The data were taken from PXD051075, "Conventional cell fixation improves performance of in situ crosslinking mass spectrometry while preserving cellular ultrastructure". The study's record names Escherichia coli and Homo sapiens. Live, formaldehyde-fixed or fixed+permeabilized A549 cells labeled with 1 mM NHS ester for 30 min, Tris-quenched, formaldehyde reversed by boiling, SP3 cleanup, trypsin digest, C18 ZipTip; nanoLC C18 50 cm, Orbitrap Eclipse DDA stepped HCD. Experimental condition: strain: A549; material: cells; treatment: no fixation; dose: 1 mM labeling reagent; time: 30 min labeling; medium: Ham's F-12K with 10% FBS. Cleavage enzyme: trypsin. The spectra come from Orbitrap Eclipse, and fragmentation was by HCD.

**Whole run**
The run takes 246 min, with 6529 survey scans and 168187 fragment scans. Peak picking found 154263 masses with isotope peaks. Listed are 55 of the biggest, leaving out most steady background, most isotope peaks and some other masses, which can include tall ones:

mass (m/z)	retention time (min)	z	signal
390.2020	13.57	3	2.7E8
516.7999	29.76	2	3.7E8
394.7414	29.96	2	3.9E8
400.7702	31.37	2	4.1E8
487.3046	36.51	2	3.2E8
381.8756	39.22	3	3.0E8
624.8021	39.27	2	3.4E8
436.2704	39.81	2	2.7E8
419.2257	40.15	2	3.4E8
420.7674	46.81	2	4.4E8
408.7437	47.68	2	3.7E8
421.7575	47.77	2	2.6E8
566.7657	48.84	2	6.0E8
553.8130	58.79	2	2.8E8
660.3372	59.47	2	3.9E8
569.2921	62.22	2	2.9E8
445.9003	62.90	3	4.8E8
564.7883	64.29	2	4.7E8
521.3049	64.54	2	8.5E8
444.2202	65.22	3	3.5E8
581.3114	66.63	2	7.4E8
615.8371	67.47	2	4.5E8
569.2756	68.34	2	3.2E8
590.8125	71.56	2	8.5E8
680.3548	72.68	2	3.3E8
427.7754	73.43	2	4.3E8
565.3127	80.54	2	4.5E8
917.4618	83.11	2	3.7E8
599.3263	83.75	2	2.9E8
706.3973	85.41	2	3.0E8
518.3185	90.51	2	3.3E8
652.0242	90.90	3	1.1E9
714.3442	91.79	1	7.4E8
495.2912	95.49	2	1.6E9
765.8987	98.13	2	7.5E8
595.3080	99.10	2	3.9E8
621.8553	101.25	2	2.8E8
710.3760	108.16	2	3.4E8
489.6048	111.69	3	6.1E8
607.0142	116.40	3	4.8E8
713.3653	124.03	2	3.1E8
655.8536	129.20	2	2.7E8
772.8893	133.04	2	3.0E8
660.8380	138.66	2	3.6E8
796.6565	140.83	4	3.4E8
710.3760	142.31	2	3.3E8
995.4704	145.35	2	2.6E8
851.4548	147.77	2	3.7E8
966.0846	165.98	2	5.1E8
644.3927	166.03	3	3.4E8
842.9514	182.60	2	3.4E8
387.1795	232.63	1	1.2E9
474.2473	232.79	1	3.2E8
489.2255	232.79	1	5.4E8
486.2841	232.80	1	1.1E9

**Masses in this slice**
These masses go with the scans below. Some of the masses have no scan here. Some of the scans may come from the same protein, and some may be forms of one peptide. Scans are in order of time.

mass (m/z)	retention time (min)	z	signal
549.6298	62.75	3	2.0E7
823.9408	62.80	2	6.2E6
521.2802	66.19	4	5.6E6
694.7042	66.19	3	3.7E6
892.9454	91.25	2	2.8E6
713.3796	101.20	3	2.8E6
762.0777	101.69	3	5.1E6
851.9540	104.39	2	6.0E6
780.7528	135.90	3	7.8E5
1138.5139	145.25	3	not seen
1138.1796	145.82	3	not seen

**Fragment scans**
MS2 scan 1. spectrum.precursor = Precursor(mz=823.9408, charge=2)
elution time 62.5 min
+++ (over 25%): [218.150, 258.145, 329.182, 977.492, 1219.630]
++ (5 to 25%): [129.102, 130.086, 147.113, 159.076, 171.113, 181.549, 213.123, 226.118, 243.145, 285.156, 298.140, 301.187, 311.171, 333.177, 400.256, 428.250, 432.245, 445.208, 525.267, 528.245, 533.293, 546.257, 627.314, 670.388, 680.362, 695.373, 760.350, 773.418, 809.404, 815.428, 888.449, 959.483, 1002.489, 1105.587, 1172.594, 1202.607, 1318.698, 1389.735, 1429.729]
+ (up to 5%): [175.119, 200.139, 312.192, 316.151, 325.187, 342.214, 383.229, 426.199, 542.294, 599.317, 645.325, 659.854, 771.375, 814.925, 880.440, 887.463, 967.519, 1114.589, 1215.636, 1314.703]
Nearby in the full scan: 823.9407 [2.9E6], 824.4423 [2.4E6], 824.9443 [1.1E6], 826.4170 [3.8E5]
Fragment ions: 147.11 (y1); 218.15 (y2); 333.18 (y3); 432.25 (y4); 533.29 (y5); 680.36 (y6); 809.40 (y7); 880.44 (y8); 977.49 (y9); 1105.59 (y10); 1219.63 (y11); 1318.70 (y12); 659.85 (y12^2+); 1389.74 (y13); 695.37 (y13^2+); 773.42 (y15^2+); 159.08 (b2); 258.15 (b3); 329.18 (b4); 428.25 (b5); 542.29 (b6); 670.39 (b7); 967.52 (b10); 1114.59 (b11); 1215.64 (b12); 1314.70 (b13); 1429.73 (b14); 129.10 (y1-H2O); 130.09 (y1-NH3); 200.14 (y2-H2O); 316.15 (y3-NH3); 959.48 (y9-H2O); 1202.61 (y11-NH3); 311.17 (b4-H2O); 525.27 (b6-NH3); 599.32 (b12-H2O^2+); 301.19 (a4); 400.26 (a5); 815.43 (prec-NH3^2+); 171.11 (int(VA)); 243.15 (int(NK)); 285.16 (int(AVN)); 298.14 (int(PAE)); 342.21 (int(VNK)); 445.21 (int(PAEF)); 546.26 (int(PAEFT)); 645.33 (int(PAEFTV))
Possible identities:
1) TGVAVNKPAEFTVDAK - firm

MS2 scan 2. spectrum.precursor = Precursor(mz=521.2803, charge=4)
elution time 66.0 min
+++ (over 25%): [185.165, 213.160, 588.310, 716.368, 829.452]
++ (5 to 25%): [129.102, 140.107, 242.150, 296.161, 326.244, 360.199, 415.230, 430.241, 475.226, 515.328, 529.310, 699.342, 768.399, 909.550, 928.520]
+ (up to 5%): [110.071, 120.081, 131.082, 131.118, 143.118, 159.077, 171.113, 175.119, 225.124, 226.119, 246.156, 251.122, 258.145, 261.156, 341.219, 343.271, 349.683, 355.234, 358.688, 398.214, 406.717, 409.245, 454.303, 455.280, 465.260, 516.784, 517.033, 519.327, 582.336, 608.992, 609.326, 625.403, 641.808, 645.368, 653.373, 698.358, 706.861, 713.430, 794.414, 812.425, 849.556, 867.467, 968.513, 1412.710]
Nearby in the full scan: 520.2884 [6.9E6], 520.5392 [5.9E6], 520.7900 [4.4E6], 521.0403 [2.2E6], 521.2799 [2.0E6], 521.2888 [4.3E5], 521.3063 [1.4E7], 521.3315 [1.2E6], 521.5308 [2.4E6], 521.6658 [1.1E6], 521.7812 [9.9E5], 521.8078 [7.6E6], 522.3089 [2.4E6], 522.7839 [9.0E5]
Fragment ions: 261.16 (y3); 131.08 (y3^2+); 398.21 (y4); 582.34 (y5); 653.37 (y6); 768.40 (y7); 867.47 (y8); 968.51 (y9); 1412.71 (y13); 706.86 (y13^2+); 608.99 (y17^3+); 159.08 (b2); 258.15 (b3); 129.10 (y1-H2O); 110.07 (imm(H)); 120.08 (imm(F)); 609.33 (y17^3+ isotope)
Possible identities:
1) TGVAVNKPAEFTVDAK[+56.0262]HGGK - tentative

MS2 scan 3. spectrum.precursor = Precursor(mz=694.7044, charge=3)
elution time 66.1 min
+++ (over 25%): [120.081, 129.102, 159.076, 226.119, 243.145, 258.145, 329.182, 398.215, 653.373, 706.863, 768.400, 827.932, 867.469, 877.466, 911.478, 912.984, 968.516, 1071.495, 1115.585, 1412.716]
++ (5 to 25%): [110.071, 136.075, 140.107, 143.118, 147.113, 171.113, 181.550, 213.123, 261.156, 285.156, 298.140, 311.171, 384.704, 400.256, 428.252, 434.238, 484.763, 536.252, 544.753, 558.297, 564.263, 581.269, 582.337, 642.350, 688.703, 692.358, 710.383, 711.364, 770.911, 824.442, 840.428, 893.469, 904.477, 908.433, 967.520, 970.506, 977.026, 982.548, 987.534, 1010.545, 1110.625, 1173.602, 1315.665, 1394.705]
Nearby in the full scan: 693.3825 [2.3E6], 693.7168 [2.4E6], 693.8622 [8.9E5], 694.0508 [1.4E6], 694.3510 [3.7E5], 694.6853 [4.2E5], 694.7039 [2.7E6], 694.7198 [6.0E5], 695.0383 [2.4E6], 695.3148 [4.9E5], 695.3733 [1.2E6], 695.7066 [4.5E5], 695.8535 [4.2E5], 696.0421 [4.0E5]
Against scan 1, this peptide measures about 435.22 Da heavier. The peaks in common include that scan's b2, b3, b4, b5, b10 and y1. Shifted by that mass: scan 1's y2 to 653.37 (y6 here), y3 to 768.40 (y7 here), y4 to 867.47 (y8 here), y5 to 968.52 (y9 here), y6 to 1115.59 (y10 here).
Fragment ions: 147.11 (y1); 261.16 (y3); 398.22 (y4); 582.34 (y5); 653.37 (y6); 768.40 (y7); 384.70 (y7^2+); 867.47 (y8); 434.24 (y8^2+); 968.52 (y9); 484.76 (y9^2+); 1115.59 (y10); 558.30 (y10^2+); 1315.67 (y12); 1412.72 (y13); 706.86 (y13^2+); 770.91 (y14^2+); 827.93 (y15^2+); 877.47 (y16^2+); 912.98 (y17^2+); 159.08 (b2); 258.15 (b3); 329.18 (b4); 428.25 (b5); 967.52 (b10); 911.48 (b17^2+); 129.10 (y1-H2O); 243.15 (y3-H2O); 1394.71 (y13-H2O); 904.48 (y17-NH3^2+); 311.17 (b4-H2O); 400.26 (a5); 688.70 (prec-H2O^3+); 143.12 (int(VA-CO)); 171.11 (int(VA)); 285.16 (int(AVN)); 298.14 (int(PAE)); 110.07 (imm(H)); 120.08 (imm(F))
Possible identities:
1) TGVAVNKPAEFTVDAK[+56.0262]HGGK - good

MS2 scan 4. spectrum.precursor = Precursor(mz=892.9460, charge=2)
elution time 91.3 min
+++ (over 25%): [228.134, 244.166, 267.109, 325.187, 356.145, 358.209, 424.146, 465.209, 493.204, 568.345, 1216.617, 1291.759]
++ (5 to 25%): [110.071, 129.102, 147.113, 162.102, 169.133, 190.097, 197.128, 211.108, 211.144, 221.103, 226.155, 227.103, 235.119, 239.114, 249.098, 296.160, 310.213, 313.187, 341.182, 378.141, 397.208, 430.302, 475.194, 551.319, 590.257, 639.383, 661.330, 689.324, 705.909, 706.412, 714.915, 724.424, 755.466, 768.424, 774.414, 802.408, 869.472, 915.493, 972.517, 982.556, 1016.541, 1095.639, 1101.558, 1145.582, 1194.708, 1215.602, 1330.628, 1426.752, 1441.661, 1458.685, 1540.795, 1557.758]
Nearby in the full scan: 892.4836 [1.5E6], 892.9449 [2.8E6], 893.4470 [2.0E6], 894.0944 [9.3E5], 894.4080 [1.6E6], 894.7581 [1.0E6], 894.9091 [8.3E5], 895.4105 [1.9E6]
Fragment ions: 147.11 (y1); 430.30 (y4); 755.47 (y7); 915.49 (y8); 972.52 (y9); 1101.56 (y10); 1215.60 (y11); 1330.63 (y12); 1458.69 (y13); 1557.76 (y14); 228.13 (b2); 129.10 (y1-H2O); 1441.66 (y13-NH3); 211.11 (b2-NH3)
Possible identities:
1) VQVQDNEGC[+57.0215]PVEALVK - firm

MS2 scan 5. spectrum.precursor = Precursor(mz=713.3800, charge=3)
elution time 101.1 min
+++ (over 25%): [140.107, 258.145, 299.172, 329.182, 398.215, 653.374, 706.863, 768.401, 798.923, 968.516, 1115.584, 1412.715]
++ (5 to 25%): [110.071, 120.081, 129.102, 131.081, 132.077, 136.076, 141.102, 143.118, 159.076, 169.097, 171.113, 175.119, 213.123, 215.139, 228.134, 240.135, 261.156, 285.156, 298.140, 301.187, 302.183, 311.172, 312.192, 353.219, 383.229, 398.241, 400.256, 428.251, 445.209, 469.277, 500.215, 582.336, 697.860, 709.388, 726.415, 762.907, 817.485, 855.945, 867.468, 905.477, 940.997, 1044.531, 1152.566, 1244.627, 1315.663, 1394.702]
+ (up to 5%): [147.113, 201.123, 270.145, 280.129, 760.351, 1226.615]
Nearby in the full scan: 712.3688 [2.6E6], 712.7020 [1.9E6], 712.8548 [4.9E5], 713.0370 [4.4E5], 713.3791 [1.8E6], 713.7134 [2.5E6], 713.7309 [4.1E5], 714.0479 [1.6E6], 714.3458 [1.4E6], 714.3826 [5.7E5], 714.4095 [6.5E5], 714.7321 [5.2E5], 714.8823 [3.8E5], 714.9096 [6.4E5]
Relative to scan 3, this peptide measures about 56.03 Da heavier. The peaks in common include that scan's y6, y7, y8, y9, y10, y12, y13 and y13^2+. Moved by the same mass, divided by the ion's charge: that scan's y14^2+ to 798.92, y15^2+ to 855.95, y16^2+ to 905.48, y17^2+ to 941.00.
Fragment ions: 147.11 (y1); 261.16 (y3); 131.08 (y3^2+); 398.22 (y4); 582.34 (y5); 653.37 (y6); 768.40 (y7); 867.47 (y8); 968.52 (y9); 1115.58 (y10); 1244.63 (y11); 1315.66 (y12); 1412.72 (y13); 706.86 (y13^2+); 798.92 (y14^2+); 855.95 (y15^2+); 905.48 (y16^2+); 941.00 (y17^2+); 159.08 (b2); 258.15 (b3); 329.18 (b4); 428.25 (b5); 726.42 (b7); 129.10 (y1-H2O); 1226.62 (y11-H2O); 1394.70 (y13-H2O); 697.86 (y13-H2O^2+); 240.14 (b3-H2O); 311.17 (b4-H2O); 709.39 (b7-NH3); 301.19 (a4); 400.26 (a5); 141.10 (int(PA-CO)); 143.12 (int(VA-CO)); 169.10 (int(PA)); 171.11 (int(VA)); 201.12 (int(TV)); 228.13 (int(GVA)); 280.13 (int(PAE-H2O)); 285.16 (int(AVN)); 298.14 (int(PAE)); 299.17 (int(NK[+56.0262])); 353.22 (int(K[+56.0262]PA)); 398.24 (int(VNK[+56.0262])); 445.21 (int(PAEF)); 469.28 (int(AVNK[+56.0262])); 110.07 (imm(H)); 120.08 (imm(F))
Possible identities:
1) TGVAVNK[+56.0262]PAEFTVDAK[+56.0262]HGGK - good

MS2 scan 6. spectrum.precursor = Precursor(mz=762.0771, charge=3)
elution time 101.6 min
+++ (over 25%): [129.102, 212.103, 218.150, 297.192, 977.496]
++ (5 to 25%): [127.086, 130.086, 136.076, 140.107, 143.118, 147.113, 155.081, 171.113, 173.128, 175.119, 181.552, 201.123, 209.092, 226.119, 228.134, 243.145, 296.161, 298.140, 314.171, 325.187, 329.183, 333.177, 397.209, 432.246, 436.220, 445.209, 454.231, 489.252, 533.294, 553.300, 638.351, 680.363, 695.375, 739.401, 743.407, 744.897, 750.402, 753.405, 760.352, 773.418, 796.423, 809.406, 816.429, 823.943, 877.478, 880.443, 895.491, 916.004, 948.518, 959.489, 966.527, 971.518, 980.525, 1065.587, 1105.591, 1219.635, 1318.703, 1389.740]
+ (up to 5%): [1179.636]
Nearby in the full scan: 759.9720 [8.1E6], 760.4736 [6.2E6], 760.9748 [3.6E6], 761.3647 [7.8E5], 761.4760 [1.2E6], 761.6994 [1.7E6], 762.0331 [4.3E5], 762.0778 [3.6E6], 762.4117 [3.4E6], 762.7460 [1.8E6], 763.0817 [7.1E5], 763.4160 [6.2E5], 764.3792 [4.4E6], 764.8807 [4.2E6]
Against scan 1, the neutral mass is about 637.34 Da heavier. Shared peaks include scan 1's y8, y9, y10, y11, y12, y13, y13^2+ and y15^2+. Moved by the same mass: scan 1's b2 to 796.42 (b8 here), b3 to 895.49 (b9 here), b4 to 966.53 (b10 here), b5 to 1065.59 (b11 here), b6 to 1179.64 (b12 here).
Fragment ions: 147.11 (y1); 218.15 (y2); 333.18 (y3); 432.25 (y4); 533.29 (y5); 680.36 (y6); 809.41 (y7); 880.44 (y8); 977.50 (y9); 489.25 (y9^2+); 1105.59 (y10); 553.30 (y10^2+); 1219.64 (y11); 1318.70 (y12); 1389.74 (y13); 695.38 (y13^2+); 773.42 (y15^2+); 823.94 (y16^2+); 916.00 (y17^2+); 980.53 (y18^2+); 155.08 (b2); 212.10 (b3); 325.19 (b4); 454.23 (b5); 638.35 (b6); 739.40 (b7); 796.42 (b8); 895.49 (b9); 966.53 (b10); 1065.59 (b11); 1179.64 (b12); 129.10 (y1-H2O); 130.09 (y1-NH3); 201.12 (y2-NH3); 959.49 (y9-H2O); 971.52 (y18-H2O^2+); 436.22 (b5-H2O); 877.48 (b9-H2O); 948.52 (b10-H2O); 127.09 (a2); 297.19 (a4); 143.12 (int(GL-CO)); 171.11 (int(GL)); 228.13 (int(GVA)); 243.15 (int(NK)); 296.16 (int(EK[+56.0262]-H2O)); 298.14 (int(PAE)); 314.17 (int(EK[+56.0262])); 329.18 (int(TGVA)); 397.21 (int(PGLE)); 445.21 (int(PAEF))
Possible identities:
1) GPGLEK[+56.0262]TGVAVNKPAEFTVDAK - good

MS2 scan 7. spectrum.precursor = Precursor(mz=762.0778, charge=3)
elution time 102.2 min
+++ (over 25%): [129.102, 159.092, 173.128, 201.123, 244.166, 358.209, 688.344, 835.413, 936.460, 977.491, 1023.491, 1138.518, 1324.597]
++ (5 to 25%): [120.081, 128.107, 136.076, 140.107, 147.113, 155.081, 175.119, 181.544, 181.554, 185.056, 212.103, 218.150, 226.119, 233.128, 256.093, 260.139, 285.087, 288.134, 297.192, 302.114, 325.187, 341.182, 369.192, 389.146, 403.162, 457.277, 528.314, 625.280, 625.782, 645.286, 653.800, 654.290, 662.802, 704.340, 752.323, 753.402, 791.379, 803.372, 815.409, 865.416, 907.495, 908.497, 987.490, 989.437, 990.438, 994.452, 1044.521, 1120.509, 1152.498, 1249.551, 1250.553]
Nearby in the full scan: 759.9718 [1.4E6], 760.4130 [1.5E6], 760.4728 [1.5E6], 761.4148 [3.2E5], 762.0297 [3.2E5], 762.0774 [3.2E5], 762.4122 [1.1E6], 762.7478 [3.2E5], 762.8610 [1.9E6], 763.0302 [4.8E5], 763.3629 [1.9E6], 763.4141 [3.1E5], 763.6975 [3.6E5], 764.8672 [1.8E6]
Fragment ions: 147.11 (y1); 218.15 (y2); 977.49 (y9); 155.08 (b2); 212.10 (b3); 325.19 (b4); 129.10 (y1-H2O); 201.12 (y2-NH3); 907.50 (y17-NH3^2+); 297.19 (a4); 120.08 (imm(F))
Possible identities:
1) GPGLEK[+56.0262]TGVAVNKPAEFTVDAK - tentative

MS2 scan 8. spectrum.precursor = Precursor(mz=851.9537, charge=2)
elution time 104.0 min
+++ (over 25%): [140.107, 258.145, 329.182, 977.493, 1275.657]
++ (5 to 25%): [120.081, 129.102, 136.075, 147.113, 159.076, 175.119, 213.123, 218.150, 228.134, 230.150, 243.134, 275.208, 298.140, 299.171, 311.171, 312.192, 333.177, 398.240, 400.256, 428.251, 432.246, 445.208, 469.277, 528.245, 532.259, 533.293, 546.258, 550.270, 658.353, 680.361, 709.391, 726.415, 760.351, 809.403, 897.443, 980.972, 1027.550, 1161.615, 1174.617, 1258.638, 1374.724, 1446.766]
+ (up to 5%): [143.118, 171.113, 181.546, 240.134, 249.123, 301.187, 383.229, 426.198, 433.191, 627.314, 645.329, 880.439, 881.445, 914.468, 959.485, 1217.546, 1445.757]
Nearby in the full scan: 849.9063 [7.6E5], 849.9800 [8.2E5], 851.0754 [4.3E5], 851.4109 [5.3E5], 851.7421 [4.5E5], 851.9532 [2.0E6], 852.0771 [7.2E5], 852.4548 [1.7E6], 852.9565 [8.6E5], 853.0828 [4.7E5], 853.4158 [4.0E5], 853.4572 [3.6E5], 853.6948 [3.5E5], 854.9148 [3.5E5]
Against scan 1, the neutral mass is about 56.03 Da heavier. Shared peaks include that scan's y2, y3, y4, y5, y6, y7, y8 and y9. Moved by the same mass: that scan's b7 to 726.42, y10 to 1161.62, y11 to 1275.66, y12 to 1374.72, y13 to 1445.76.
Fragment ions: 147.11 (y1); 218.15 (y2); 333.18 (y3); 432.25 (y4); 533.29 (y5); 680.36 (y6); 809.40 (y7); 880.44 (y8); 977.49 (y9); 1161.62 (y10); 1275.66 (y11); 1374.72 (y12); 1445.76 (y13); 159.08 (b2); 258.15 (b3); 329.18 (b4); 428.25 (b5); 726.42 (b7); 129.10 (y1-H2O); 959.49 (y9-H2O); 1258.64 (y11-NH3); 240.13 (b3-H2O); 311.17 (b4-H2O); 709.39 (b7-NH3); 230.15 (a3); 301.19 (a4); 400.26 (a5); 143.12 (int(VA-CO)); 171.11 (int(VA)); 228.13 (int(GVA)); 249.12 (int(FT)); 298.14 (int(PAE)); 299.17 (int(NK[+56.0262])); 398.24 (int(VNK[+56.0262])); 445.21 (int(PAEF)); 469.28 (int(AVNK[+56.0262])); 546.26 (int(PAEFT)); 120.08 (imm(F)); 881.45 (y8 isotope); 1446.77 (y13 isotope)
Possible identities:
1) TGVAVNK[+56.0262]PAEFTVDAK - good

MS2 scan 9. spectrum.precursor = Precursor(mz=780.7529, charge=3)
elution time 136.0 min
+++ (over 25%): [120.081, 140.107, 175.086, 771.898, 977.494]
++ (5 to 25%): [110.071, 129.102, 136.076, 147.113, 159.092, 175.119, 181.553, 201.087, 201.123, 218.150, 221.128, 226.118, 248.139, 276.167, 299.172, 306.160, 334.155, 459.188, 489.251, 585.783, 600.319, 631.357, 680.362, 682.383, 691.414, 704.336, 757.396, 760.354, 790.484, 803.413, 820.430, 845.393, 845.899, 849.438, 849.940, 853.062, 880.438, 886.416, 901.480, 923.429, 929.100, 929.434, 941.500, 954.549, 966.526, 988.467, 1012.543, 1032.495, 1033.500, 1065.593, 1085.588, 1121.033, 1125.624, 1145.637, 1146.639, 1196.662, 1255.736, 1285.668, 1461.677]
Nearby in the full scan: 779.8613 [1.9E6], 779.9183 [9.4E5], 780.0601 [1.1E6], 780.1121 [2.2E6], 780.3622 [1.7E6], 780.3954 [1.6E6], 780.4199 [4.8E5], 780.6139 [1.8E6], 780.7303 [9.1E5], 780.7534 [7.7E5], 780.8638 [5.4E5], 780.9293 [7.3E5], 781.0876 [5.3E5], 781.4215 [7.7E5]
Fragment ions: 147.11 (y1); 218.15 (y2); 680.36 (y6); 880.44 (y8); 977.49 (y9); 489.25 (y9^2+); 966.53 (b10); 1065.59 (b11); 682.38 (b13^2+); 129.10 (y1-H2O); 201.12 (y2-NH3); 120.08 (imm(F))
Possible identities:
1) GPGLEK[+56.0262]TGVAVNK[+56.0262]PAEFTVDAK - speculative

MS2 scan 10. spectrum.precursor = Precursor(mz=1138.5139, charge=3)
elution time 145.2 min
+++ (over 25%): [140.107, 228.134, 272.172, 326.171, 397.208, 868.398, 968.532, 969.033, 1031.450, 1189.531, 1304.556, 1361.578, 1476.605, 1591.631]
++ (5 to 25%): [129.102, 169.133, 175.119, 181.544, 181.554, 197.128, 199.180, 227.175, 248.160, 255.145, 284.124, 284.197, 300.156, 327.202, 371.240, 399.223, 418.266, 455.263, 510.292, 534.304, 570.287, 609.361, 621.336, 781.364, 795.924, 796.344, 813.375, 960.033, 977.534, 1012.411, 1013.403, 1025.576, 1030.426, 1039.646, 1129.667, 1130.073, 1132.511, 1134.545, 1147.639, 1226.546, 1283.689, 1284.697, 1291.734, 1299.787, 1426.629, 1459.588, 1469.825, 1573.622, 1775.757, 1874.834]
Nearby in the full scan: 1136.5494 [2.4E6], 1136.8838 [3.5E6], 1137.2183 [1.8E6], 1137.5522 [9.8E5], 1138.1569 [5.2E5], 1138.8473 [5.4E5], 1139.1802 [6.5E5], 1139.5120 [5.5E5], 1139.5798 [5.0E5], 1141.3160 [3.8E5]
Fragment ions: 175.12 (y1); 272.17 (y2); 371.24 (y3); 534.30 (y4); 621.34 (y5); 781.36 (y6); 868.40 (y7); 1132.51 (y9); 1189.53 (y10); 1304.56 (y11); 1361.58 (y12); 228.13 (b2); 327.20 (b3); 455.26 (b4); 570.29 (b5); 813.38 (b7); 1030.43 (b9); 1226.55 (b11); 1426.63 (b13); 255.15 (y2-NH3); 1573.62 (y14-NH3); 796.34 (b7-NH3); 1012.41 (b9-H2O); 1013.40 (b9-NH3); 169.13 (int(PV-CO)); 197.13 (int(PV)); 284.20 (int(VK[+56.0262])); 300.16 (int(K[+56.0262]D)); 326.17 (int(PVE)); 397.21 (int(PVEA)); 399.22 (int(VK[+56.0262]D)); 510.29 (int(PVEAL)); 609.36 (int(PVEALV))
Possible identities:
1) VQVQDNEGC[+57.0215]PVEALVK[+56.0262]DNGN[+0.9840]GTYSC[+57.0215]SYVPR isolated at M+1 - good

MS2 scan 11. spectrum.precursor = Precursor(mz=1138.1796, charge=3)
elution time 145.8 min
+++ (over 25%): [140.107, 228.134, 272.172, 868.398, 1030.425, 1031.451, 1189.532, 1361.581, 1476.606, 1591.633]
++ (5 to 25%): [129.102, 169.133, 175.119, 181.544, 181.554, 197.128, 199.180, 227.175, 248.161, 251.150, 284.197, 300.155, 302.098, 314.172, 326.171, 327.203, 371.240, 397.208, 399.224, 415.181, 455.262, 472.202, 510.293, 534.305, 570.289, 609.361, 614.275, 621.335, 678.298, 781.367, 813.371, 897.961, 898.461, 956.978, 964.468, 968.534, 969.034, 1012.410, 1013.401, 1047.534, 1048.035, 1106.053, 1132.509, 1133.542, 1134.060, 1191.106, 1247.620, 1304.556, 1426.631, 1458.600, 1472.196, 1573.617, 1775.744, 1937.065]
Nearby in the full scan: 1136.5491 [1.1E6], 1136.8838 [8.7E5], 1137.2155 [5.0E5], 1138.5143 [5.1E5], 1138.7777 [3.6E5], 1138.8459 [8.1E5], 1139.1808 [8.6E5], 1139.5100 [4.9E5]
Fragment ions: 175.12 (y1); 272.17 (y2); 371.24 (y3); 534.31 (y4); 621.34 (y5); 781.37 (y6); 868.40 (y7); 1132.51 (y9); 1189.53 (y10); 1304.56 (y11); 1361.58 (y12); 228.13 (b2); 327.20 (b3); 455.26 (b4); 570.29 (b5); 813.37 (b7); 1030.43 (b9); 1426.63 (b13); 1458.60 (y13-NH3); 1573.62 (y14-NH3); 1012.41 (b9-H2O); 1013.40 (b9-NH3); 169.13 (int(PV-CO)); 197.13 (int(PV)); 284.20 (int(VK[+56.0262])); 300.16 (int(K[+56.0262]D)); 314.17 (int(EAL)); 326.17 (int(PVE)); 397.21 (int(PVEA)); 399.22 (int(VK[+56.0262]D)); 510.29 (int(PVEAL)); 609.36 (int(PVEALV))
Possible identities:
1) VQVQDNEGC[+57.0215]PVEALVK[+56.0262]DNGN[+0.9840]GTYSC[+57.0215]SYVPR - good

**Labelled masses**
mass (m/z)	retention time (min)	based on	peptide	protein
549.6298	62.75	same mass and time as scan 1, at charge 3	TGVAVNKPAEFTVDAK	FLNA
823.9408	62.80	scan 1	TGVAVNKPAEFTVDAK	FLNA
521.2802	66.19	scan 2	TGVAVNKPAEFTVDAK[+56.0262]HGGK (only a guess)	FLNA, if the peptide is right
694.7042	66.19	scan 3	TGVAVNKPAEFTVDAK[+56.0262]HGGK	FLNA
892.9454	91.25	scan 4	VQVQDNEGC[+57.0215]PVEALVK	FLNA
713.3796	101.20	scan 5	TGVAVNK[+56.0262]PAEFTVDAK[+56.0262]HGGK	FLNA
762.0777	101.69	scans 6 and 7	GPGLEK[+56.0262]TGVAVNKPAEFTVDAK	FLNA
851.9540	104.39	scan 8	TGVAVNK[+56.0262]PAEFTVDAK	FLNA
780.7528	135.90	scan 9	GPGLEK[+56.0262]TGVAVNK[+56.0262]PAEFTVDAK (only a guess)	FLNA, if the peptide is right
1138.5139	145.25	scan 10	VQVQDNEGC[+57.0215]PVEALVK[+56.0262]DNGN[+0.9840]GTYSC[+57.0215]SYVPR isolated at M+1	FLNA
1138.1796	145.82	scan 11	VQVQDNEGC[+57.0215]PVEALVK[+56.0262]DNGN[+0.9840]GTYSC[+57.0215]SYVPR	FLNA

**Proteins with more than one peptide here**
- Scans 1, 3, 4, 5, 6, 8, 10 and 11: 5 peptides of Filamin-A (FLNA, P21333). These scans cover residues 679-704 and 709-738 of its 2647 residues. Scans 2, 7 and 9 may belong here too.